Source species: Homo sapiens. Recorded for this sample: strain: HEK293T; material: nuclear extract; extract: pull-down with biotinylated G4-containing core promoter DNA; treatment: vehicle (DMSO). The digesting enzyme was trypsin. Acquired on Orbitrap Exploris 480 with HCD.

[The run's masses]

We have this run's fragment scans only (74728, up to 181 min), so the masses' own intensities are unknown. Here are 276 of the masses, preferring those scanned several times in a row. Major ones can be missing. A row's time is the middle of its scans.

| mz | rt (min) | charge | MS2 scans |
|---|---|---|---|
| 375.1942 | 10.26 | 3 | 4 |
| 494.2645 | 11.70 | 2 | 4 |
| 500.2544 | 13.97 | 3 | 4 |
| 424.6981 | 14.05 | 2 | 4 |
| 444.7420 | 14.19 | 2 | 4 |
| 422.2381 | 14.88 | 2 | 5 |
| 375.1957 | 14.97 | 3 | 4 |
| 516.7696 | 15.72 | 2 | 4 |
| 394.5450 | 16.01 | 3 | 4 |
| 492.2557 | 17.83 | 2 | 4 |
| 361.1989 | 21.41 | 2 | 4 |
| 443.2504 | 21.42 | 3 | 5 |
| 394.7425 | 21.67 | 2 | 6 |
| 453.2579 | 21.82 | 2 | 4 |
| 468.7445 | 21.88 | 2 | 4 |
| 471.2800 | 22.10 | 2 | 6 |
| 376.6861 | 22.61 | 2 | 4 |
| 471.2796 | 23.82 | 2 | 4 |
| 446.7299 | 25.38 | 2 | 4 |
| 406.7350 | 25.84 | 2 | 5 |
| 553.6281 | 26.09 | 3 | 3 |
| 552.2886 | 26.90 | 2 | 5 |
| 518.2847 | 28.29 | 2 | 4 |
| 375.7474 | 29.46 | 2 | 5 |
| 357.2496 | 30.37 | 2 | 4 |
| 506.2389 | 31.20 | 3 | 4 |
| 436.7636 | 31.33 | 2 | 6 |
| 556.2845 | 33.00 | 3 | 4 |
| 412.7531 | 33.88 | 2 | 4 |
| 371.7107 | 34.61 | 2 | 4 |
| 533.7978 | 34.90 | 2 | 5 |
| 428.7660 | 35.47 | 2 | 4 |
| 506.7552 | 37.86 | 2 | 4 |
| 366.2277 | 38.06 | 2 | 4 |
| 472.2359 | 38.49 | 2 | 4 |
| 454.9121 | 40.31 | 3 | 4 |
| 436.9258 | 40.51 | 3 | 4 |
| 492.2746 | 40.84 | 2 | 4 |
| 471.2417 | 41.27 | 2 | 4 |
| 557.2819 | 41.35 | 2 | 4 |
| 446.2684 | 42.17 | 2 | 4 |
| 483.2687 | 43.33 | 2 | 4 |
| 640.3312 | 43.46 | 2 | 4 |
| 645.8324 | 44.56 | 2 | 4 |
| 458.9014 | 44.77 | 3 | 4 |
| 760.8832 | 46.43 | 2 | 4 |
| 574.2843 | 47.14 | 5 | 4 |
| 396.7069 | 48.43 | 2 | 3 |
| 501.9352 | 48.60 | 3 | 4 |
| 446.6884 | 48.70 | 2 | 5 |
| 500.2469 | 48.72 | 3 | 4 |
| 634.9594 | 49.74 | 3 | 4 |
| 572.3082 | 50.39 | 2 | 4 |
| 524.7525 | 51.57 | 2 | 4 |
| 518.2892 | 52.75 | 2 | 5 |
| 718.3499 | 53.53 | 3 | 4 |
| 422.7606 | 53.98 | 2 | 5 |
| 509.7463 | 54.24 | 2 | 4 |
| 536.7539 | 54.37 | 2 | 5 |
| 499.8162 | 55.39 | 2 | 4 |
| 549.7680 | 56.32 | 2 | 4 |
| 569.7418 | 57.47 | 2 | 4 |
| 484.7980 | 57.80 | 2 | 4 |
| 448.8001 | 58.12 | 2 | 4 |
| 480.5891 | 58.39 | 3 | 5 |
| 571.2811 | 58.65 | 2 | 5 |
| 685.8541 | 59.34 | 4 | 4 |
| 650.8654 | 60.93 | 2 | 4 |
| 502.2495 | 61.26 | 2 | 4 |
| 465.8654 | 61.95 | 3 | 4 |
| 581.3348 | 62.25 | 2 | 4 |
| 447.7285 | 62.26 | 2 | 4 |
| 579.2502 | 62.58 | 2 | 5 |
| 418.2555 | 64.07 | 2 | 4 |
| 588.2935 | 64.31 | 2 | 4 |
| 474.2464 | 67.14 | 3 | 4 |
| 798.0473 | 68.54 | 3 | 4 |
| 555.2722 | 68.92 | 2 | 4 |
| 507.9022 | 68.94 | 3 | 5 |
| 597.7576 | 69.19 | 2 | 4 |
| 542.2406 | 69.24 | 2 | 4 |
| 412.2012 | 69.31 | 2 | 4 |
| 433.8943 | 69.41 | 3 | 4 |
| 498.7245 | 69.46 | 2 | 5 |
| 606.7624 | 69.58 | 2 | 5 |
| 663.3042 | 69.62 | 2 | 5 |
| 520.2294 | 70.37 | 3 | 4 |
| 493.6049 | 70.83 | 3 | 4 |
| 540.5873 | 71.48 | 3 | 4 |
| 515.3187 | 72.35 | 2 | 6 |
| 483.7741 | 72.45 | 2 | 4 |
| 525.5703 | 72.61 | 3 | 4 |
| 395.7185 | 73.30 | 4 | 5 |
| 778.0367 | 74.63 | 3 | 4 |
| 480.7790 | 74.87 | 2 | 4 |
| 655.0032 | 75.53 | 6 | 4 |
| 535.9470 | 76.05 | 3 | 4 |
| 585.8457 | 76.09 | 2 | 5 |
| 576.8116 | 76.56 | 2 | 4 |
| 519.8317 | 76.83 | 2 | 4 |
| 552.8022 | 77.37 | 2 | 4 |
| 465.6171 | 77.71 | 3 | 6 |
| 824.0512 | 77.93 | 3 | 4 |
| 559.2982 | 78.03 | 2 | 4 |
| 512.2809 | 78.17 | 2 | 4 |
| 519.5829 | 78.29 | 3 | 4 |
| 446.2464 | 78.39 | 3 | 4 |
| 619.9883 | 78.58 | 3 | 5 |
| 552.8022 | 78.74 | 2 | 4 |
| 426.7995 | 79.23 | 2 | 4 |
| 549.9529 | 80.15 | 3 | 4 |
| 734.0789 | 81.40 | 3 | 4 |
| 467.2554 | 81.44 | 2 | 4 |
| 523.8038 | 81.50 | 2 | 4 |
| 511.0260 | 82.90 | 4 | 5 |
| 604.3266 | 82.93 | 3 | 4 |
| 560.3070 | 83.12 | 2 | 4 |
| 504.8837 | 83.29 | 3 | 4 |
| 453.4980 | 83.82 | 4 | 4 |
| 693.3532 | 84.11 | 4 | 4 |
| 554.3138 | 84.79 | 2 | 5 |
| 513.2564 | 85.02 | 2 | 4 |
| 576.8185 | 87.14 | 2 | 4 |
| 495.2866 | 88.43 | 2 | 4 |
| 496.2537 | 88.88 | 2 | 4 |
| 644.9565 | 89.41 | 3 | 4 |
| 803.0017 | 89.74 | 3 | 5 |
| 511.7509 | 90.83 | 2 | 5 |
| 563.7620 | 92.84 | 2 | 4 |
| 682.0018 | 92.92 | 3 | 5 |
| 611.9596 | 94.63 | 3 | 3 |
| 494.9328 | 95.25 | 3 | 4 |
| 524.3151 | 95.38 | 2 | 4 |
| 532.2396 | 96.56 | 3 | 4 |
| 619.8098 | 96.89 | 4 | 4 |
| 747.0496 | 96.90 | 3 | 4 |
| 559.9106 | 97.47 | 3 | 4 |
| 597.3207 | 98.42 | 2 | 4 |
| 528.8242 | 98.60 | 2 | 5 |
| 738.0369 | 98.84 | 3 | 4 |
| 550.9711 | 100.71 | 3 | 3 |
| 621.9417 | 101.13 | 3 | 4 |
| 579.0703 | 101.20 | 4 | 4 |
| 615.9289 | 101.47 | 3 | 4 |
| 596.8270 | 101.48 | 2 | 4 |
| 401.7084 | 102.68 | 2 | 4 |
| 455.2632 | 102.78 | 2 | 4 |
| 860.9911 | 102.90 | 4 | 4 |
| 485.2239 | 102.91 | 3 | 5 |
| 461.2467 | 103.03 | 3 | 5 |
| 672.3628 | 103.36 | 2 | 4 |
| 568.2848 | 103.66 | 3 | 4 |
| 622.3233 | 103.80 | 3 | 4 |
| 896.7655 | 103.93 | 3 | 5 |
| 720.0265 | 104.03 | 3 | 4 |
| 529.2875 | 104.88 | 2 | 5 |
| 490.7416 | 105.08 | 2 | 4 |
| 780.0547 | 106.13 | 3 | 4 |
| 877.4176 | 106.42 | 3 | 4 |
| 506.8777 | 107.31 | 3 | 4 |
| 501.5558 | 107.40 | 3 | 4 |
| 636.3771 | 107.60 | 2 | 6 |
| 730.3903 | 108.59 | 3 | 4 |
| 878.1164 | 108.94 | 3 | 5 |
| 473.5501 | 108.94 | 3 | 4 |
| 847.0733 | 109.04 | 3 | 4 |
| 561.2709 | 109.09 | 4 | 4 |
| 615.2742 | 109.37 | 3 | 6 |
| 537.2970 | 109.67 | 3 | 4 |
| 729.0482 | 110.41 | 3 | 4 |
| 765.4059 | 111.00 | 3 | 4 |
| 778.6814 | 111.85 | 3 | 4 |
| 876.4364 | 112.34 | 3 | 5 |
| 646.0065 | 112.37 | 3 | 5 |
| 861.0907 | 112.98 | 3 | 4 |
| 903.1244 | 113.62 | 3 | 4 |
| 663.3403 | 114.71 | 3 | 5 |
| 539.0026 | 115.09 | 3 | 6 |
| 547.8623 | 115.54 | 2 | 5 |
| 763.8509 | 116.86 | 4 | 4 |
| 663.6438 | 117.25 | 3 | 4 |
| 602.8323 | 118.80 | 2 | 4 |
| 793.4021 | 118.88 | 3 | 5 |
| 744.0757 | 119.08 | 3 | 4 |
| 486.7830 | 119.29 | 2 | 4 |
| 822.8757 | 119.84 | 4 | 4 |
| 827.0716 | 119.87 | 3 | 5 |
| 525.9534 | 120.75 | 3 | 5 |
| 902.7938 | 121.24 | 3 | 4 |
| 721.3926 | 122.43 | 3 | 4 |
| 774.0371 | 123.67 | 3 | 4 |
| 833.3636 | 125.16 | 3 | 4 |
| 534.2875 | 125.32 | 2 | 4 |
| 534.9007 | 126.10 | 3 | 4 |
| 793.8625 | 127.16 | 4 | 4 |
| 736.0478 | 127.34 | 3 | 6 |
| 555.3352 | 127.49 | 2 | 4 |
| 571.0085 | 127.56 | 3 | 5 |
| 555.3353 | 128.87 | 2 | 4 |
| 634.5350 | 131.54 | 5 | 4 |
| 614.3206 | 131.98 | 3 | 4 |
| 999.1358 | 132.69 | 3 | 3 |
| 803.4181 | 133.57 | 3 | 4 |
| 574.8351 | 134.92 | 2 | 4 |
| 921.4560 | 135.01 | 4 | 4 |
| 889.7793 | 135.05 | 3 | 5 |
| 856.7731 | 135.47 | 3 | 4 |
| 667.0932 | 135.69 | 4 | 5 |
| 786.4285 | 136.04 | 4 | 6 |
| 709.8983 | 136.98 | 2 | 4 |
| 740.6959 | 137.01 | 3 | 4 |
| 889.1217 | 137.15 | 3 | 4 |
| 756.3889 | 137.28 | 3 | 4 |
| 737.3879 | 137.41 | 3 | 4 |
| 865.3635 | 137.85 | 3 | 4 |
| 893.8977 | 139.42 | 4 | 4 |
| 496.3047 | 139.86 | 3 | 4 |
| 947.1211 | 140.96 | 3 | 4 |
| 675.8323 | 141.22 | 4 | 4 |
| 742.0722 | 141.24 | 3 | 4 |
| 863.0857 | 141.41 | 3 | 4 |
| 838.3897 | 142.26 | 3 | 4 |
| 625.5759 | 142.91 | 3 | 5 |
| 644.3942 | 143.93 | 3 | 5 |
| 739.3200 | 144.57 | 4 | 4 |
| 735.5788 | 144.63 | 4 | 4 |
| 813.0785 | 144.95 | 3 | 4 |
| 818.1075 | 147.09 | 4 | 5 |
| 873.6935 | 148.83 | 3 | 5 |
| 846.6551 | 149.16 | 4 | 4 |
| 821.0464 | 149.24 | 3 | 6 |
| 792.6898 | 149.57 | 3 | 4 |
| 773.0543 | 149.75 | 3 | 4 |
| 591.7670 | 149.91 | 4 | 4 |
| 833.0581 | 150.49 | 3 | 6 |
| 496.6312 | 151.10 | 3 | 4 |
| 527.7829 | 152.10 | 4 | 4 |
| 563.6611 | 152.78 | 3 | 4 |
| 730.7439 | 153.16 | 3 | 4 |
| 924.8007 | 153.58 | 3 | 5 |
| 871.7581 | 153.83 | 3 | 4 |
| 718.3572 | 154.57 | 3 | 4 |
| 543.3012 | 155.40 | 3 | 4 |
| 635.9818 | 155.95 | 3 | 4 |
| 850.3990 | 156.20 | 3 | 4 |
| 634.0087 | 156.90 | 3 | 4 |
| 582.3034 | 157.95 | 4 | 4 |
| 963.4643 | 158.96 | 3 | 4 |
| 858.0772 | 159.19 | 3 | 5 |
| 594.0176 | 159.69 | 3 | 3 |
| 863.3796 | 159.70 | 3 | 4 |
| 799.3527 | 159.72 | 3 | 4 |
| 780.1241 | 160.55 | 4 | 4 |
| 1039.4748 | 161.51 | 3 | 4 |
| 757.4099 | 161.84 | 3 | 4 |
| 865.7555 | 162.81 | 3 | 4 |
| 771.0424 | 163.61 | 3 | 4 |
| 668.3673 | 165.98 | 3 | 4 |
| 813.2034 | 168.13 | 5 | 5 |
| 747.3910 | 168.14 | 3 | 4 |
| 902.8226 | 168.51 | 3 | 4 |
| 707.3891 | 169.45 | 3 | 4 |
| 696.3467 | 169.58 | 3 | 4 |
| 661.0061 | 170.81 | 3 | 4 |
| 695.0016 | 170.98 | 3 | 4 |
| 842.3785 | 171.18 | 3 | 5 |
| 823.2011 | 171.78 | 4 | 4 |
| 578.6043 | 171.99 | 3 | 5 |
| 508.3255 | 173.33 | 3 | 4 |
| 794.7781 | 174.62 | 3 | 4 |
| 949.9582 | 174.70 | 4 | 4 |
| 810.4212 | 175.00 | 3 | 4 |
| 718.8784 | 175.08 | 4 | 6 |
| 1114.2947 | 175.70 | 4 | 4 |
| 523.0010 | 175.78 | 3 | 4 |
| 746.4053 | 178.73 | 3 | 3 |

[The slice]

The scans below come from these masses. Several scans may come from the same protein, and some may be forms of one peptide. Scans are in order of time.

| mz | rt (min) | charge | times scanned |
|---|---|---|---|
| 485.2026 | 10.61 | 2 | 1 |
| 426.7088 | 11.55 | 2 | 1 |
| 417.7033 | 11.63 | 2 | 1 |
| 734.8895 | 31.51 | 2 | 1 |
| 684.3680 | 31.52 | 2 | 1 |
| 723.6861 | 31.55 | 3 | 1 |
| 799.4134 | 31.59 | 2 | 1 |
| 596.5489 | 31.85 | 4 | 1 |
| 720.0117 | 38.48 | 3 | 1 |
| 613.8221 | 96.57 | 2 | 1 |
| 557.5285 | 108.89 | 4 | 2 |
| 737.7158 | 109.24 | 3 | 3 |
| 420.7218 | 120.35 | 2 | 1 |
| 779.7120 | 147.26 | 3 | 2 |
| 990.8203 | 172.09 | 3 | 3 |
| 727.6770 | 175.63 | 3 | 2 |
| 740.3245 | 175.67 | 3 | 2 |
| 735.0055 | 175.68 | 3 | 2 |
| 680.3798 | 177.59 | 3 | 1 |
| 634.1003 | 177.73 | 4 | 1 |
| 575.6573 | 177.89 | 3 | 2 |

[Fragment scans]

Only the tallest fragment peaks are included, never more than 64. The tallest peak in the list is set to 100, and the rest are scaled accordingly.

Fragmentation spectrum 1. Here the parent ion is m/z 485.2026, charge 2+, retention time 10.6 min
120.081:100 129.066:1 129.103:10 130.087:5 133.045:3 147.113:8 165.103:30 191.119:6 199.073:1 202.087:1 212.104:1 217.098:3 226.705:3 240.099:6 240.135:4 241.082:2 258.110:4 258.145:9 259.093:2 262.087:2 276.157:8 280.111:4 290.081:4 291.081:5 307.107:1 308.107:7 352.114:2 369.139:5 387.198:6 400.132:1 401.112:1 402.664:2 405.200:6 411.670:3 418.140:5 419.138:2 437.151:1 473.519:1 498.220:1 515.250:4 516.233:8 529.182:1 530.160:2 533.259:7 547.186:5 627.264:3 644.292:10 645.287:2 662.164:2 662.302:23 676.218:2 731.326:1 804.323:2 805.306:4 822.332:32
Ion assignments:
147.113	y1+
276.157	y2+
405.200	y3+
533.259	y4+
662.302	y5+
822.332	y6+
411.670	y6++
308.107	b2+
437.151	b3+
129.103	y1-H2O+
130.087	y1-NH3+
258.145	y2-H2O+
515.250	y4-H2O+
516.233	y4-NH3+
644.292	y5-H2O+
804.323	y6-H2O+
805.306	y6-NH3+
402.664	y6-H2O++
419.138	b3-H2O+
280.111	a2+
240.099	int EQ-H2O
241.082	int EE-H2O
258.110	int EQ
259.093	int EE
262.087	int C(+57.02)E-CO
290.081	int C(+57.02)E
400.132	int C(+57.02)EQ-H2O
418.140	int C(+57.02)EQ
547.186	int C(+57.02)EQE
120.081	immonium F
133.045	immonium C(cam)
Sequence: FC(+57.02)EQEEK 99%
Protein: DNA repair protein complementing XP-C cells (XPC, Q01831)

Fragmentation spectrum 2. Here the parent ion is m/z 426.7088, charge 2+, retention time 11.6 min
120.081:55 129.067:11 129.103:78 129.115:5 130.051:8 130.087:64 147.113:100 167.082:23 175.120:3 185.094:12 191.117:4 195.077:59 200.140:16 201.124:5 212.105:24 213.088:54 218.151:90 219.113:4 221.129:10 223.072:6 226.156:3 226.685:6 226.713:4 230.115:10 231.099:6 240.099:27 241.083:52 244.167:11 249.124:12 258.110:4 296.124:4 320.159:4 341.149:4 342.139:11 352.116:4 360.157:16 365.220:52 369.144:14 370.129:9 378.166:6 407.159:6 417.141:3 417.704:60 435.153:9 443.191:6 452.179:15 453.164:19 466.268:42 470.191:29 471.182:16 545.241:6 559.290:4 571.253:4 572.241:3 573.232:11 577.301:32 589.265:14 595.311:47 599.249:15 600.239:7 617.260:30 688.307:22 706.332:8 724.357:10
Ion assignments:
147.113	y1+
218.151	y2+
365.220	y3+
466.268	y4+
595.311	y5+
724.357	y6+
258.110	b2+
129.103	y1-H2O+
130.087	y1-NH3+
200.140	y2-H2O+
201.124	y2-NH3+
577.301	y5-H2O+
240.099	b2-H2O+
241.083	b2-NH3+
369.144	b3-H2O+
370.129	b3-NH3+
470.191	b4-H2O+
617.260	b5-H2O+
230.115	a2+
417.704	prec-H2O++
191.117	int FA-CO
213.088	int ET-H2O
219.113	int FA
221.129	int TF-CO
231.099	int ET
249.124	int TF
320.159	int TFA
360.157	int ETF-H2O
378.166	int ETF
120.081	immonium F
Sequence: QEETFAK 99%
Protein: DNA repair protein complementing XP-C cells (XPC, Q01831)

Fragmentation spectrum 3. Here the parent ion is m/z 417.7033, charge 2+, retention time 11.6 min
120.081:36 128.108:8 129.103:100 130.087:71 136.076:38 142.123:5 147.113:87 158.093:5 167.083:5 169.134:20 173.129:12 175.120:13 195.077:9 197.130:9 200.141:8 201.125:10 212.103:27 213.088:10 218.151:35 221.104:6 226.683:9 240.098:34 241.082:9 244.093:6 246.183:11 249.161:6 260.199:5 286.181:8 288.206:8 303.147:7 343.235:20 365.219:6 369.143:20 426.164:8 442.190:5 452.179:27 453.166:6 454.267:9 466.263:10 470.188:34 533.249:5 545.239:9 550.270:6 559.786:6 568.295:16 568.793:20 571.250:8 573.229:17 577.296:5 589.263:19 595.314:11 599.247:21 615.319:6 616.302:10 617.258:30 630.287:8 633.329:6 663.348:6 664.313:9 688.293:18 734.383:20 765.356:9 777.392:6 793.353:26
Ion assignments:
147.113	y1+
218.151	y2+
365.219	y3+
466.263	y4+
577.296	y5+
369.143	b3+
470.188	b4+
617.258	b5+
688.293	b6+
129.103	y1-H2O+
130.087	y1-NH3+
200.141	y2-H2O+
201.125	y2-NH3+
240.098	b2-H2O+
241.082	b2-NH3+
452.179	b4-H2O+
453.166	b4-NH3+
599.247	b5-H2O+
589.263	a5+
195.077	int E(-18.01)T-H2O
213.088	int E(-18.01)T
120.081	immonium F
Sequence: QEE(-18.01)TFAK 45% / QE(-18.01)ETFAK 30% / QEET(-18.01)FAK 15%
Localization is not certain.
Protein: DNA repair protein complementing XP-C cells (XPC, Q01831)

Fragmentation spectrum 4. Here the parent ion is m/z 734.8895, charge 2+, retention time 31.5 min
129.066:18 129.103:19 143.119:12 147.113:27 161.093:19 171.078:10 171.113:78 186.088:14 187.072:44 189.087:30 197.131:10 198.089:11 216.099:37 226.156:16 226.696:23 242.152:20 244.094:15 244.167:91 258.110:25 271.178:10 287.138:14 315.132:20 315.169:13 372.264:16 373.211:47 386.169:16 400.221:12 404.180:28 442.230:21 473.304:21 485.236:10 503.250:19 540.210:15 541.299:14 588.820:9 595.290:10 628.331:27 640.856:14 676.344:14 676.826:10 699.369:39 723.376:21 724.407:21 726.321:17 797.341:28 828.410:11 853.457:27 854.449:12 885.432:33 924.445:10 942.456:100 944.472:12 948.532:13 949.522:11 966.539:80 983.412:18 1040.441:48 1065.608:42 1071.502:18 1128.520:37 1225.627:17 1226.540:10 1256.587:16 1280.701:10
Ion assignments:
147.113	y1+
244.167	y2+
372.264	y3+
473.304	y4+
724.407	y6+
853.457	y7+
966.539	y8+
1065.608	y9+
1280.701	y11+
640.856	y11++
189.087	b2+
404.180	b4+
503.250	b5+
1225.627	b11+
129.103	y1-H2O+
226.156	y2-H2O+
948.532	y8-H2O+
949.522	y8-NH3+
588.820	y10-NH3++
171.078	b2-H2O+
258.110	b3-H2O+
386.169	b4-H2O+
485.236	b5-H2O+
161.093	a2+
315.169	int SQV
Sequence: TSSQVLENHTKPK 99%
Protein: DNA repair protein complementing XP-C cells (XPC, Q01831)

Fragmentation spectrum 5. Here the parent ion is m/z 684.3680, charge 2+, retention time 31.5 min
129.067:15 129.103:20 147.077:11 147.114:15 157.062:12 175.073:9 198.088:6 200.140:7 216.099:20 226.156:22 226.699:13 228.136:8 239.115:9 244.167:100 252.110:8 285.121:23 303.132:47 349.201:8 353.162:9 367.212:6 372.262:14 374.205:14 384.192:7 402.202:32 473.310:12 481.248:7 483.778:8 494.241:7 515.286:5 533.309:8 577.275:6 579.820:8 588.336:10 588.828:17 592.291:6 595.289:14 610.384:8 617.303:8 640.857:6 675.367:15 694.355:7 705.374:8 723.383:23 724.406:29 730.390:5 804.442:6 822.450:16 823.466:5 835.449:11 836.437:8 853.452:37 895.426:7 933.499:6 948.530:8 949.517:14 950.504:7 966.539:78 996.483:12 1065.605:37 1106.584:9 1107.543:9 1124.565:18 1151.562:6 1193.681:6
Relative to scan 4, this peptide measures about 101.04 Da lighter. The peaks in common include scan 4's y2+, y3+, y4+, y6+, y7+, y8+, y9+ and y11++. Shifted by that mass: that scan's b4+ to 303.132 (b3+ here), b5+ to 402.202 (b4+ here), b11+ to 1124.565 (b10+ here).
Ion assignments:
147.114	y1+
244.167	y2+
372.262	y3+
473.310	y4+
724.406	y6+
853.452	y7+
966.539	y8+
483.778	y8++
1065.605	y9+
533.309	y9++
1193.681	y10+
640.857	y11++
175.073	b2+
303.132	b3+
402.202	b4+
515.286	b5+
895.426	b8+
996.483	b9+
1124.565	b10+
129.103	y1-H2O+
226.156	y2-H2O+
835.449	y7-H2O+
836.437	y7-NH3+
948.530	y8-H2O+
949.517	y8-NH3+
588.336	y10-H2O++
588.828	y10-NH3++
157.062	b2-H2O+
285.121	b3-H2O+
384.192	b4-H2O+
1107.543	b10-NH3+
147.077	a2+
374.205	a4+
675.367	prec-H2O++
198.088	int SQ-H2O
200.140	int QV-CO
216.099	int SQ
228.136	int QV
239.115	int HT
252.110	int NH
349.201	int HTK-H2O
367.212	int HTK
494.241	int LENH
Sequence: SSQVLENHTKPK 99%
Protein: DNA repair protein complementing XP-C cells (XPC, Q01831)

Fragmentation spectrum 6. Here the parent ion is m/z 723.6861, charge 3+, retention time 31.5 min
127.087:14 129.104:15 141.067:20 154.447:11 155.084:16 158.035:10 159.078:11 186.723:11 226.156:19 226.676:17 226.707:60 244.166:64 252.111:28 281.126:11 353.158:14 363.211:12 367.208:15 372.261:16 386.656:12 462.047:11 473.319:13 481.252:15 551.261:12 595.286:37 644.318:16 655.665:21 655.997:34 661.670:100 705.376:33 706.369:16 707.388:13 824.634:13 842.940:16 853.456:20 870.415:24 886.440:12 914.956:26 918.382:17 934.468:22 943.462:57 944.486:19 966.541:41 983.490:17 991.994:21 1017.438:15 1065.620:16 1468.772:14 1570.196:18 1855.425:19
Against scan 4, this peptide measures about 700.27 Da heavier. Shared peaks include scan 4's y2+, y3+, y7+, y8+ and y9+.
Ion assignments:
244.166	y2+
372.261	y3+
853.456	y7+
966.541	y8+
1065.620	y9+
1468.772	y13+
842.940	y15++
886.440	y16++
914.956	y17++
943.462	y18++
991.994	y19++
661.670	y19+++
129.104	y1-H2O+
226.156	y2-H2O+
707.388	y6-NH3+
934.468	y18-H2O++
983.490	y19-NH3++
159.078	a2+
353.158	int NHT
367.208	int HTK
481.252	int NHTK
Sequence: ADPGGSSETSSQVLENHTKPK 99%
Protein: DNA repair protein complementing XP-C cells (XPC, Q01831)

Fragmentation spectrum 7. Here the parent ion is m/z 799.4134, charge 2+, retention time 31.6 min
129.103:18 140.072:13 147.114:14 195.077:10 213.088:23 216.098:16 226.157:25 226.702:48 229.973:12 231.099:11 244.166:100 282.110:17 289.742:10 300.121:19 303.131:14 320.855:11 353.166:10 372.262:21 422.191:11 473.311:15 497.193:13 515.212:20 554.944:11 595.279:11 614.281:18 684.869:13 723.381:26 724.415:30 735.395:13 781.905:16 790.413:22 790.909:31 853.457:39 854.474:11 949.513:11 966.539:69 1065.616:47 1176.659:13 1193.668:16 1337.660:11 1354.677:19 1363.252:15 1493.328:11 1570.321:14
Relative to scan 4, this peptide measures about 129.05 Da heavier. The peaks in common include scan 4's y1+, y2+, y3+, y4+, y6+, y7+, y8+ and y9+. Shifted by that mass: scan 4's b11+ to 1354.677 (b12+ here).
Ion assignments:
147.114	y1+
244.166	y2+
372.262	y3+
473.311	y4+
724.415	y6+
853.457	y7+
966.539	y8+
1065.616	y9+
1193.668	y10+
231.099	b2+
1354.677	b12+
129.103	y1-H2O+
226.157	y2-H2O+
949.513	y8-NH3+
1176.659	y10-NH3+
213.088	b2-H2O+
300.121	b3-H2O+
515.212	b5-H2O+
614.281	b6-H2O+
1337.660	b12-NH3+
790.413	prec-H2O++
790.909	prec-NH3++
216.098	int SQ
303.131	int SSQ
Sequence: ETSSQVLENHTKPK 99%
Protein: DNA repair protein complementing XP-C cells (XPC, Q01831)

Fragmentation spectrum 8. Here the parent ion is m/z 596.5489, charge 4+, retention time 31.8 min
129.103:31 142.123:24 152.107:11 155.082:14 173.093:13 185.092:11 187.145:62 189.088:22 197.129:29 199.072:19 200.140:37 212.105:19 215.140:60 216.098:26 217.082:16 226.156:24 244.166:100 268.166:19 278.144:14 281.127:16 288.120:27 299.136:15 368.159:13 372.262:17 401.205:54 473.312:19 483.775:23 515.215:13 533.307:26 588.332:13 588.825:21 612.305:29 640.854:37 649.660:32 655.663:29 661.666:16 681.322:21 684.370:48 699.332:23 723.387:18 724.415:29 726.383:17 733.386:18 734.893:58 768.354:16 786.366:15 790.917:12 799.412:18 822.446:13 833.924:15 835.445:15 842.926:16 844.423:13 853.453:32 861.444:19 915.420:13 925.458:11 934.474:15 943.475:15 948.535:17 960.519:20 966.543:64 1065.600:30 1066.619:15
Compared with scan 6, this peptide measures about 214.13 Da heavier. Shared peaks include that scan's y2+, y3+, y7+, y8+, y9+, y15++, y18++ and y19+++.
Ion assignments:
244.166	y2+
372.262	y3+
473.312	y4+
724.415	y6+
853.453	y7+
966.543	y8+
483.775	y8++
1065.600	y9+
533.307	y9++
640.854	y11++
684.370	y12++
734.893	y13++
799.412	y14++
842.926	y15++
943.475	y18++
661.666	y19+++
215.140	b2+
401.205	b4+
612.305	b7+
699.332	b8+
786.366	b9+
915.420	b10+
129.103	y1-H2O+
226.156	y2-H2O+
835.445	y7-H2O+
948.535	y8-H2O+
588.332	y10-H2O++
588.825	y10-NH3++
726.383	y13-NH3++
833.924	y15-H2O++
934.474	y18-H2O++
197.129	b2-H2O+
268.166	b3-H2O+
681.322	b8-H2O+
768.354	b9-H2O+
187.145	a2+
155.082	int PG
173.093	int TA
189.088	int TS
199.072	int SE-H2O
212.105	int PGG
216.098	int SQ
217.082	int SE
288.120	int TAD
299.136	int PGGS
515.215	int PGGSSE
Sequence: LTADPGGSSETSSQVLENHTKPK 99%
Protein: DNA repair protein complementing XP-C cells (XPC, Q01831)

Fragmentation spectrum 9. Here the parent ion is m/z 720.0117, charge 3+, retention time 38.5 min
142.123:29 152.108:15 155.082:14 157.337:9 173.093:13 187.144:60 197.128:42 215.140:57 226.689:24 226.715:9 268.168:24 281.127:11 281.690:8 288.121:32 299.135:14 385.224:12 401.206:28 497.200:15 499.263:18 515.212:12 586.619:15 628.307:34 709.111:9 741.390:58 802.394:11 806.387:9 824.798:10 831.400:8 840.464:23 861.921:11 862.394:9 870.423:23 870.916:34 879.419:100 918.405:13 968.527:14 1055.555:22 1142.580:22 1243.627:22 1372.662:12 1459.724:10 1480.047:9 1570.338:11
Relative to scan 8, this peptide measures about 225.15 Da lighter. Shared peaks include scan 8's b2+ and b4+. Shifted by that mass: that scan's y6+ to 499.263 (y4+ here), y7+ to 628.307 (y5+ here), y8+ to 741.390 (y6+ here), y9+ to 840.464 (y7+ here).
Ion assignments:
385.224	y3+
499.263	y4+
628.307	y5+
741.390	y6+
840.464	y7+
968.527	y8+
1055.555	y9+
1142.580	y10+
1243.627	y11+
1372.662	y12+
1459.724	y13+
802.394	y15++
879.419	y17++
215.140	b2+
401.206	b4+
870.423	y17-H2O++
870.916	y17-NH3++
197.128	b2-H2O+
268.168	b3-H2O+
187.144	a2+
155.082	int PG
173.093	int TA
288.121	int TAD
299.135	int PGGS
515.212	int PGGSSE
Sequence: LTADPGGSSETSSQVLENHTK 99%
Protein: DNA repair protein complementing XP-C cells (XPC, Q01831)

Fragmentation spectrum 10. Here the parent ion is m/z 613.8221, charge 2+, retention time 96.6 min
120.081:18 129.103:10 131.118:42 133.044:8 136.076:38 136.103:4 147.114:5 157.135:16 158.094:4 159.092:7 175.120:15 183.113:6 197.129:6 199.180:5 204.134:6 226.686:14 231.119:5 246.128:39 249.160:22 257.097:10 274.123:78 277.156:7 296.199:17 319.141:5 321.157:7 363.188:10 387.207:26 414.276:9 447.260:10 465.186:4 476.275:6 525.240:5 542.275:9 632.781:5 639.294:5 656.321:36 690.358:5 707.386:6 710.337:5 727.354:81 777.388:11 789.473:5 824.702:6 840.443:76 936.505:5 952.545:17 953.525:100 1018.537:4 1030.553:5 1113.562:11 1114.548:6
Ion assignments:
175.120	y1+
542.275	y4+
656.321	y5+
727.354	y6+
840.443	y7+
953.525	y8+
1113.562	y9+
274.123	b2+
387.207	b3+
158.094	y1-NH3+
321.157	y2-NH3+
639.294	y5-NH3+
710.337	y6-NH3+
936.505	y8-NH3+
246.128	a2+
319.141	int NGF
120.081	immonium F
133.044	immonium C(cam)
136.076	immonium Y
Sequence: LC(+57.02)LLANGFYR 99%
Protein: DNA repair protein complementing XP-C cells (XPC, Q01831)

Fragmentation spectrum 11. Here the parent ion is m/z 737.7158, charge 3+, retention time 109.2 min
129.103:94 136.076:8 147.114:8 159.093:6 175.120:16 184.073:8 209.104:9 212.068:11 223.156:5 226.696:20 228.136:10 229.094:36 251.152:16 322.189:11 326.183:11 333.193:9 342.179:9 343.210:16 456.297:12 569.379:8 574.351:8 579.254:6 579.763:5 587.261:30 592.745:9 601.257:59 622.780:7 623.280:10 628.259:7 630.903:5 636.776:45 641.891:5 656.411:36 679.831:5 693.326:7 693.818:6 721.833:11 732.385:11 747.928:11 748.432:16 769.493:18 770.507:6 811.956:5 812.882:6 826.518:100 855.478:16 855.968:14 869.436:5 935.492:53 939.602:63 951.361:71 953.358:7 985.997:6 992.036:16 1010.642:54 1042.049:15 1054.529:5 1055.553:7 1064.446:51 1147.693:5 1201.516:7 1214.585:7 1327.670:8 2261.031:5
Ion assignments:
175.120	y1+
343.210	y3+
456.297	y4+
569.379	y5+
656.411	y6+
769.493	y7+
826.518	y8+
939.602	y9+
1010.642	y10+
1147.693	y11+
574.351	y11++
630.903	y12++
747.928	y14++
811.956	y15++
855.478	y16++
935.492	y17++
992.036	y18++
229.094	b2+
342.179	b3+
951.361	b8+
1064.446	b9+
1201.516	b10+
601.257	b10++
636.776	b11++
693.326	b12++
721.833	b13++
326.183	y3-NH3+
212.068	b2-NH3+
592.745	b10-NH3++
628.259	b11-NH3++
812.882	b15-H2O++
869.436	b16-H2O++
209.104	int HA
223.156	int LH-CO
228.136	int NI
251.152	int LH
322.189	int LHA
748.432	y14++ iso1
Sequence: NNIC(+57.02)SQPDLHAIGLSIIPAR with a sodium ion in place of a proton (+21.982 Da) (unlocalised) 90%
Protein: DNA repair protein complementing XP-C cells (XPC, Q01831)

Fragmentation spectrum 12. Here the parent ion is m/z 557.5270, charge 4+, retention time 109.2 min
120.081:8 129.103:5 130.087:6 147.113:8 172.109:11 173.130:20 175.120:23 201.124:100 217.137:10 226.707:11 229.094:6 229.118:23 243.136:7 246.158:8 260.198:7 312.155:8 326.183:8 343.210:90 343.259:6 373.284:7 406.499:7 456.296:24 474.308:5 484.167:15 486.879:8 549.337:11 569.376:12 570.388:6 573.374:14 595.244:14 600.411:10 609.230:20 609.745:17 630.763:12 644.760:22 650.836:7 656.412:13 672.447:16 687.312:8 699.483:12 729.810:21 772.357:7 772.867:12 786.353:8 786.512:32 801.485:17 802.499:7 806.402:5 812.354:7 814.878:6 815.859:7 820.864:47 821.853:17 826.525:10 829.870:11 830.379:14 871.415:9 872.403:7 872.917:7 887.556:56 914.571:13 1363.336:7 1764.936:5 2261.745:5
Relative to scan 11, the neutral mass is about 15.95 Da heavier. The peaks in common include scan 11's b2+, y1+, y3+, y4+, y5+, y6+ and y8+. Moved by the same mass, divided by the ion's charge: scan 11's b11++ to 644.760, b13++ to 729.810.
Ion assignments:
175.120	y1+
246.158	y2+
343.210	y3+
172.109	y3++
456.296	y4+
569.376	y5+
656.412	y6+
826.525	y8+
229.094	b2+
644.760	b11++
729.810	b13++
786.353	b14++
829.870	b15++
326.183	y3-NH3+
820.864	b15-H2O++
830.379	b15++ iso1
Sequence: NNIC(+57.02)SQPDLHAIGLSIIPAR with a calcium ion in place of two protons (+37.947 Da); the site is not settled 90%
Protein: DNA repair protein complementing XP-C cells (XPC, Q01831)

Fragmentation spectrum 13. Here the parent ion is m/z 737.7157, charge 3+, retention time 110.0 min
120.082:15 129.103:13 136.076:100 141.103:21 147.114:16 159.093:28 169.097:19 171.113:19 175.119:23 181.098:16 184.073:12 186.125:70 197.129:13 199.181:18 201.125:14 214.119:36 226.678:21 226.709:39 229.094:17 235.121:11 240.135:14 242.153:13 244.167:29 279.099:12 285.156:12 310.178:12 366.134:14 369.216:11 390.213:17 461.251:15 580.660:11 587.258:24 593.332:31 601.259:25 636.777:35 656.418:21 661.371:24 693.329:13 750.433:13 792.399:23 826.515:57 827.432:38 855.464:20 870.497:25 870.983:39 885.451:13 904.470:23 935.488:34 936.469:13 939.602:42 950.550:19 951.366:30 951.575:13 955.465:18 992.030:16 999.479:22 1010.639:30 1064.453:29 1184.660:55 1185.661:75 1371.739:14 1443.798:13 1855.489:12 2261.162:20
The same precursor as scan 11. Recurring here: that scan's y1+, y6+, y8+, y9+, y10+, y16++, y17++ and y18++.
Ion assignments:
175.119	y1+
656.418	y6+
826.515	y8+
939.602	y9+
1010.639	y10+
855.464	y16++
935.488	y17++
992.030	y18++
229.094	b2+
951.366	b8+
1064.453	b9+
601.259	b10++
636.777	b11++
242.153	int AIG
Sequence: NNIC(+57.02)SQPDLHAIGLSIIPAR with a sodium ion in place of a proton (+21.982 Da) (unlocalised) 90%
Protein: DNA repair protein complementing XP-C cells (XPC, Q01831)

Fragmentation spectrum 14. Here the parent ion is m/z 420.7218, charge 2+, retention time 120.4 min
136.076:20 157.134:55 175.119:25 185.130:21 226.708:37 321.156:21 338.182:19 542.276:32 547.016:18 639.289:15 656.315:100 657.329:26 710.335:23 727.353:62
Against scan 10, this peptide measures about 386.20 Da lighter. The peaks in common include that scan's y1+, y4+, y5+ and y6+.
Ion assignments:
175.119	y1+
338.182	y2+
542.276	y4+
656.315	y5+
727.353	y6+
185.130	b2+
321.156	y2-NH3+
639.289	y5-NH3+
157.134	a2+
136.076	immonium Y
Sequence: LANGFYR 99%
Protein: DNA repair protein complementing XP-C cells (XPC, Q01831)

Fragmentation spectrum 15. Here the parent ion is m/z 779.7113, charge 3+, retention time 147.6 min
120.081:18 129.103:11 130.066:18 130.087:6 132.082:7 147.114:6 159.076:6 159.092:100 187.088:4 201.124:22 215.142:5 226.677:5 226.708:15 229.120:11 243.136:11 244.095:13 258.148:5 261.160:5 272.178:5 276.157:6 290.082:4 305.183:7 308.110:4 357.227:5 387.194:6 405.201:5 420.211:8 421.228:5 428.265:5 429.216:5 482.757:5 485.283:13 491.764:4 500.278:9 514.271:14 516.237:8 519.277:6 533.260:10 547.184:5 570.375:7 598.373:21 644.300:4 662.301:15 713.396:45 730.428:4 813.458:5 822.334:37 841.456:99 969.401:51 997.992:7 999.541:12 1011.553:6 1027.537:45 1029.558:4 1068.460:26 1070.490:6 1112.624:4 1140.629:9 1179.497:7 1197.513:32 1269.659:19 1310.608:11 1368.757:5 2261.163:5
Against scan 1, this peptide measures about 1367.72 Da heavier. The peaks in common include scan 1's y1+, y2+, y3+, y4+, y5+ and y6+.
Ion assignments:
147.114	y1+
276.157	y2+
405.201	y3+
533.260	y4+
662.301	y5+
822.334	y6+
969.401	y7+
1068.460	y8+
1197.513	y9+
1310.608	y10+
357.227	b3+
428.265	b4+
485.283	b5+
598.373	b6+
713.396	b7+
841.456	b8+
421.228	b8++
1027.537	b9+
514.271	b9++
1140.629	b10+
1269.659	b11+
129.103	y1-H2O+
130.087	y1-NH3+
258.148	y2-H2O+
130.066	y2-NH3++
387.194	y3-H2O+
516.237	y4-NH3+
644.300	y5-H2O+
1179.497	y9-H2O+
570.375	a6+
813.458	a8+
999.541	a9+
1112.624	a10+
201.124	int SI
215.142	int LE-CO
229.120	int ID
243.136	int LE
244.095	int DQ
290.082	int C(+57.02)E
308.110	int FC(+57.02)
429.216	int WLE
547.184	int C(+57.02)EQE
120.081	immonium F
159.092	immonium W
Sequence: RSIAGIDQWLEVFC(+57.02)EQEEK 99%
Protein: DNA repair protein complementing XP-C cells (XPC, Q01831)

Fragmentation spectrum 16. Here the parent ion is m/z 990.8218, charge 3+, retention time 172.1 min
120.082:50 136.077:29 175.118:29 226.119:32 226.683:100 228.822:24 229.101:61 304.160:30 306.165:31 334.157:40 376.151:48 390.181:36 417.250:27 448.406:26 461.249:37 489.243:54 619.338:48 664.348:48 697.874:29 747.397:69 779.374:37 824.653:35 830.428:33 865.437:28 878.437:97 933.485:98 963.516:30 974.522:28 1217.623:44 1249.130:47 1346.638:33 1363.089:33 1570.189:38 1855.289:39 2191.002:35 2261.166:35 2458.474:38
Ion assignments:
175.118	y1+
304.160	y2+
619.338	y5+
747.397	y6+
974.522	y8+
1346.638	y11+
334.157	b2+
120.082	immonium F
Sequence: WFIGTFTVNAELSASEQDNLQTTLER 90%
Protein: DNA repair protein complementing XP-C cells (XPC, Q01831)

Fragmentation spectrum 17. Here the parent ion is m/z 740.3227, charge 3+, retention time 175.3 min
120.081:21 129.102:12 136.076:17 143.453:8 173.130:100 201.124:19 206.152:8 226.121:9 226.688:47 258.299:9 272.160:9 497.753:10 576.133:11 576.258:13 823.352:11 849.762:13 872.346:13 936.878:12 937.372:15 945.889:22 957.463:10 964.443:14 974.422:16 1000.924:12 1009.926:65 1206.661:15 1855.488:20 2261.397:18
Ion assignments:
945.889	y14++
1009.926	y16++
201.124	b2+
272.160	b3+
129.102	y1-H2O+
1000.924	y16-H2O++
173.130	a2+
120.081	immonium F
Sequence: SIAGIDQWLEVFC(+57.02)EQEEK and a calcium ion in place of two protons (+37.947 Da), position not fixed by the fragments 35% / other 65%
Protein: DNA repair protein complementing XP-C cells (XPC, Q01831), if the peptide is right

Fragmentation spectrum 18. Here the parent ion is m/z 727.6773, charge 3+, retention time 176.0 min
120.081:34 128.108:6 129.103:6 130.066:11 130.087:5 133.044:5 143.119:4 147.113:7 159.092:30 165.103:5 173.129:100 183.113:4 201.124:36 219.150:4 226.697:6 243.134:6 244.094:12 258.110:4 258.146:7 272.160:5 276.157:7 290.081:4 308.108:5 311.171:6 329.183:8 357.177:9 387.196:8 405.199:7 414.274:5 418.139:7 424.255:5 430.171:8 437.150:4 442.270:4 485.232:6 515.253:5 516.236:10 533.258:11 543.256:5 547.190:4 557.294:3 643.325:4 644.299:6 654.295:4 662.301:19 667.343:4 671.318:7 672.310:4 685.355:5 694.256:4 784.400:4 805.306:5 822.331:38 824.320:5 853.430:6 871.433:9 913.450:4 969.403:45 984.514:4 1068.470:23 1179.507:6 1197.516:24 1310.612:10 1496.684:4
Compared with scan 15, this peptide measures about 156.10 Da lighter. Recurring here: that scan's y3+, y4+, y5+, y6+, y7+, y8+, y9+ and y10+. Moved by the same mass: that scan's b3+ to 201.124 (b2+ here), b4+ to 272.160 (b3+ here), b5+ to 329.183 (b4+ here), b6+ to 442.270 (b5+ here), b7+ to 557.294 (b6+ here).
Ion assignments:
147.113	y1+
276.157	y2+
405.199	y3+
533.258	y4+
662.301	y5+
822.331	y6+
969.403	y7+
1068.470	y8+
1197.516	y9+
1310.612	y10+
1496.684	y11+
201.124	b2+
272.160	b3+
329.183	b4+
442.270	b5+
557.294	b6+
685.355	b7+
871.433	b8+
984.514	b9+
129.103	y1-H2O+
130.087	y1-NH3+
258.146	y2-H2O+
130.066	y2-NH3++
515.253	y4-H2O+
516.236	y4-NH3+
644.299	y5-H2O+
805.306	y6-NH3+
1179.507	y9-H2O+
183.113	b2-H2O+
311.171	b4-H2O+
424.255	b5-H2O+
667.343	b7-H2O+
853.430	b8-H2O+
173.129	a2+
414.274	a5+
243.134	int LE
244.094	int DQ
258.110	int EQ
290.081	int C(+57.02)E
308.108	int FC(+57.02)
357.177	int IDQ
418.139	int C(+57.02)EQ
430.171	int DQW
437.150	int FC(+57.02)E
543.256	int IDQW
120.081	immonium F
133.044	immonium C(cam)
159.092	immonium W
Sequence: SIAGIDQWLEVFC(+57.02)EQEEK 99%
Protein: DNA repair protein complementing XP-C cells (XPC, Q01831)

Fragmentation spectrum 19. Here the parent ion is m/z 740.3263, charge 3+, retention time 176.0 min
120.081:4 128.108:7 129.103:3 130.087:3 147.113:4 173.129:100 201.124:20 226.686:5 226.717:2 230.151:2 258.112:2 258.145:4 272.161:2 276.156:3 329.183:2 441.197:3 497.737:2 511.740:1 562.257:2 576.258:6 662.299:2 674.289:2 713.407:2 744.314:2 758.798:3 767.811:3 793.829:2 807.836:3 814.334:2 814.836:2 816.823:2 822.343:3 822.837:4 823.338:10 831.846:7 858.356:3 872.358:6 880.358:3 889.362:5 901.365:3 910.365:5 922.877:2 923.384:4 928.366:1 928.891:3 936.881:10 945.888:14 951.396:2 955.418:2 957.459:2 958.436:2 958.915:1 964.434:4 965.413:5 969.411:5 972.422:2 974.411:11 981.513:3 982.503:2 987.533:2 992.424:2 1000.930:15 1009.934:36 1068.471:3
Ion assignments: no ion series assigned
Sequence: no confident match

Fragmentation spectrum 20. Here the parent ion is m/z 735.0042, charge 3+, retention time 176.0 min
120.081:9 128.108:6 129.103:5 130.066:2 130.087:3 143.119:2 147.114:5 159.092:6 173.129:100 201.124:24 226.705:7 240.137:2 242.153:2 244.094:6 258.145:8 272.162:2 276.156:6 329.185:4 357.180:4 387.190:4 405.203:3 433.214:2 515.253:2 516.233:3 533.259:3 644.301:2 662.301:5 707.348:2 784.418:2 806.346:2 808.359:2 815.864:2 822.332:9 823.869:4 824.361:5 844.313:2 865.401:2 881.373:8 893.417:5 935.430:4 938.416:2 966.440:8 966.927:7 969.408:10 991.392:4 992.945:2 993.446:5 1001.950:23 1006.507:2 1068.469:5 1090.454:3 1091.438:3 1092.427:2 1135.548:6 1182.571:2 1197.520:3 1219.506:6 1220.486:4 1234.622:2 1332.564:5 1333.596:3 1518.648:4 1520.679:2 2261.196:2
Against scan 18, this peptide measures about 21.98 Da heavier. The peaks in common include that scan's y1+, y2+, y3+, y4+, y5+, y6+, y7+ and y8+. Shifted by that mass: scan 18's y9+ to 1219.506, y10+ to 1332.564, y11+ to 1518.648.
Ion assignments:
147.114	y1+
276.156	y2+
405.203	y3+
533.259	y4+
662.301	y5+
822.332	y6+
969.408	y7+
1068.469	y8+
1219.506	y9+
1332.564	y10+
1518.648	y11+
823.869	y12++
881.373	y13++
966.440	y15++
1001.950	y16++
201.124	b2+
272.162	b3+
329.185	b4+
1135.548	b10+
1234.622	b11+
129.103	y1-H2O+
130.087	y1-NH3+
258.145	y2-H2O+
130.066	y2-NH3++
387.190	y3-H2O+
515.253	y4-H2O+
516.233	y4-NH3+
644.301	y5-H2O+
992.945	y16-H2O++
993.446	y16-NH3++
173.129	a2+
242.153	int IAG
244.094	int DQ
357.180	int IDQ
120.081	immonium F
159.092	immonium W
Sequence: SIAGIDQWLEVFC(+57.02)EQEEK plus a sodium ion in place of a proton (+21.982 Da), site not determined 90%
Protein: DNA repair protein complementing XP-C cells (XPC, Q01831)

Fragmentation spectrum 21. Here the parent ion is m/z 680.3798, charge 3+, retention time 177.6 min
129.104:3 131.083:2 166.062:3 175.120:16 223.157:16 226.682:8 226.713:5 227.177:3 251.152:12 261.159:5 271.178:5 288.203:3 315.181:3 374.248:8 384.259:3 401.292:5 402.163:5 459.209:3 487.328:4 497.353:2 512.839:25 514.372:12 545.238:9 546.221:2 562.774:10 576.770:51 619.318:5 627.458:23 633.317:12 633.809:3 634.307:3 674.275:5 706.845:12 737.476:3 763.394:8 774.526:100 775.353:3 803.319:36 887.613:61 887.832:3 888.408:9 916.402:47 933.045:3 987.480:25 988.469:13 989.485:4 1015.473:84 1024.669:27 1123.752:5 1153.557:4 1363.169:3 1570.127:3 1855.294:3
Ion assignments:
175.120	y1+
288.203	y2+
401.292	y3+
514.372	y4+
627.458	y5+
774.526	y6+
887.613	y7+
1024.669	y8+
512.839	y8++
315.181	b3+
545.238	b5+
674.275	b6+
803.319	b7+
402.163	b7++
916.402	b8+
1015.473	b9+
576.770	b10++
633.317	b11++
706.845	b12++
763.394	b13++
271.178	y2-NH3+
384.259	y3-NH3+
131.083	a2+
888.408	a8+
987.480	a9+
223.157	int HI-CO
227.177	int LL
251.152	int HI
261.159	int IF
374.248	int IFL
487.328	int IFLL
Sequence: SARDDEELVHIFLLILR 99%
Protein: DNA repair protein complementing XP-C cells (XPC, Q01831)

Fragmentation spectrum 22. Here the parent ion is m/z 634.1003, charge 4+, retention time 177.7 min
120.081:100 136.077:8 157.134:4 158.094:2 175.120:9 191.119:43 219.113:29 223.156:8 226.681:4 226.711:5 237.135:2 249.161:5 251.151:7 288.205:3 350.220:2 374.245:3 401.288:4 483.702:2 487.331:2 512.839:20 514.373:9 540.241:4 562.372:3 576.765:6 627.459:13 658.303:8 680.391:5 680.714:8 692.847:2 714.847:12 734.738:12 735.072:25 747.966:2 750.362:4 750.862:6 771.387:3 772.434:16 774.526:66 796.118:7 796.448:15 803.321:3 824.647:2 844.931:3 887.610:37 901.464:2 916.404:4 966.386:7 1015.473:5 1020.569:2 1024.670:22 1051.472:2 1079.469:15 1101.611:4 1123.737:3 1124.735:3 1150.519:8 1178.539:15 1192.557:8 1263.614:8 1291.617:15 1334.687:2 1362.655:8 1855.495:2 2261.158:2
Compared with scan 21, this peptide measures about 494.25 Da heavier. Shared peaks include scan 21's y2+, y3+, y4+, y5+, y6+, y7+, y8+ and y8++.
Ion assignments:
175.120	y1+
288.205	y2+
401.288	y3+
514.373	y4+
627.459	y5+
774.526	y6+
887.610	y7+
1024.670	y8+
512.839	y8++
1123.737	y9+
562.372	y9++
747.966	y12++
680.391	y17+++
1101.611	y18++
734.738	y18+++
772.434	y19+++
796.118	y20+++
219.113	b2+
158.094	y1-NH3+
1150.519	b10-H2O+
191.119	a2+
223.156	int HI-CO
237.135	int VH
251.151	int HI
350.220	int LVH
374.245	int IFL
487.331	int IFLL
120.081	immonium F
136.077	immonium Y
735.072	y18+++ iso1
796.448	y20+++ iso1
1124.735	y9+ iso1
Sequence: FAIYSARDDEELVHIFLLILR 99%
Protein: DNA repair protein complementing XP-C cells (XPC, Q01831)

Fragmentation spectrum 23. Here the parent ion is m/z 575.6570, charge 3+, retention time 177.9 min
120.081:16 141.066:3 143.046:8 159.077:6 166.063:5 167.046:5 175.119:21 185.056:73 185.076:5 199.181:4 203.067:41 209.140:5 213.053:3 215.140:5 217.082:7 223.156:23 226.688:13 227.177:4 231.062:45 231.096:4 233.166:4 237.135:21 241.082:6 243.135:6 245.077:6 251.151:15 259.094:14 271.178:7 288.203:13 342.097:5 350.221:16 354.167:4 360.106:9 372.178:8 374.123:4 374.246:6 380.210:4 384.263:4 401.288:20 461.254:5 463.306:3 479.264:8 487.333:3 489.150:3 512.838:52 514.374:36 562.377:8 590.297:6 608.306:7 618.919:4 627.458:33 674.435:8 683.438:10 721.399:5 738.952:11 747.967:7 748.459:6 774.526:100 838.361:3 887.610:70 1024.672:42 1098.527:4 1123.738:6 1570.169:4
Relative to scan 21, this peptide measures about 314.17 Da lighter. Recurring here: that scan's y2+, y3+, y4+, y5+, y6+, y7+, y8+ and y8++. Shifted by that mass: that scan's b5+ to 231.062 (b2+ here), b6+ to 360.106 (b3+ here), b7+ to 489.150 (b4+ here).
Ion assignments:
175.119	y1+
288.203	y2+
401.288	y3+
514.374	y4+
627.458	y5+
774.526	y6+
887.610	y7+
1024.672	y8+
512.838	y8++
1123.738	y9+
562.377	y9++
618.919	y10++
683.438	y11++
231.062	b2+
360.106	b3+
489.150	b4+
838.361	b7+
271.178	y2-NH3+
384.263	y3-NH3+
674.435	y11-H2O++
738.952	y12-H2O++
213.053	b2-H2O+
342.097	b3-H2O+
203.067	a2+
199.181	int LL-CO
209.140	int VH-CO
215.140	int EL-CO
217.082	int DE-CO
223.156	int HI-CO
227.177	int LL
237.135	int VH
241.082	int EE-H2O
243.135	int EL
245.077	int DE
251.151	int HI
259.094	int EE
350.221	int LVH
354.167	int EEL-H2O
372.178	int EEL
374.123	int DEE
374.246	int IFL
463.306	int LVHI
479.264	int ELVH
487.333	int IFLL
120.081	immonium F
Sequence: DDEELVHIFLLILR 99%
Protein: DNA repair protein complementing XP-C cells (XPC, Q01831)

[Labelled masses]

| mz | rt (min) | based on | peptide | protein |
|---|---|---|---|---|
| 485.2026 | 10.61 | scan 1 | FC(+57.02)EQEEK | XPC |
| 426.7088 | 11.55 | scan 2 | QEETFAK | XPC |
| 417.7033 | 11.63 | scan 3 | QEE(-18.01)TFAK (site uncertain) | XPC |
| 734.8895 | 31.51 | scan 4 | TSSQVLENHTKPK | XPC |
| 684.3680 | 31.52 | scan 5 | SSQVLENHTKPK | XPC |
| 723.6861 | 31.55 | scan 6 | ADPGGSSETSSQVLENHTKPK | XPC |
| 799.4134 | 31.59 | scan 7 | ETSSQVLENHTKPK | XPC |
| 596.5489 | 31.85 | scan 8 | LTADPGGSSETSSQVLENHTKPK | XPC |
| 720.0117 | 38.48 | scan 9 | LTADPGGSSETSSQVLENHTK | XPC |
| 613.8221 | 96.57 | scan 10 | LC(+57.02)LLANGFYR | XPC |
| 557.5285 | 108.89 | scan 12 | NNIC(+57.02)SQPDLHAIGLSIIPAR plus a calcium ion in place of two protons (+37.947 Da), site not determined | XPC |
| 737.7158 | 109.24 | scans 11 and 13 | NNIC(+57.02)SQPDLHAIGLSIIPAR + a sodium ion in place of a proton (+21.982 Da) (site open) | XPC |
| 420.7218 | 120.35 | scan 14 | LANGFYR | XPC |
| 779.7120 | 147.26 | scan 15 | RSIAGIDQWLEVFC(+57.02)EQEEK | XPC |
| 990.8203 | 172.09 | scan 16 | WFIGTFTVNAELSASEQDNLQTTLER | XPC |
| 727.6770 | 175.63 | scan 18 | SIAGIDQWLEVFC(+57.02)EQEEK | XPC |
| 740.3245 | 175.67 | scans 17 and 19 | SIAGIDQWLEVFC(+57.02)EQEEK with a calcium ion in place of two protons (+37.947 Da); the site is not settled (only a guess) | XPC, if the peptide is right |
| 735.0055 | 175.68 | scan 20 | SIAGIDQWLEVFC(+57.02)EQEEK + a sodium ion in place of a proton (+21.982 Da) (site open) | XPC |
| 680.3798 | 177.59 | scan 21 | SARDDEELVHIFLLILR | XPC |
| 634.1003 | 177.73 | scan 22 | FAIYSARDDEELVHIFLLILR | XPC |
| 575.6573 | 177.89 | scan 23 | DDEELVHIFLLILR | XPC |

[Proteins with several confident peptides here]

- Scans 1, 2, 3, 4, 5, 6, 7, 8, 9, 10, 11, 12, 13, 14, 15, 16, 18, 20, 21, 22 and 23: 17 peptides of DNA repair protein complementing XP-C cells (XPC, Q01831). These scans cover residues 211-240, 260-285, 287-307, 339-361, 368-374 and 523-541 of its 940 residues. Scan 17 may belong here too.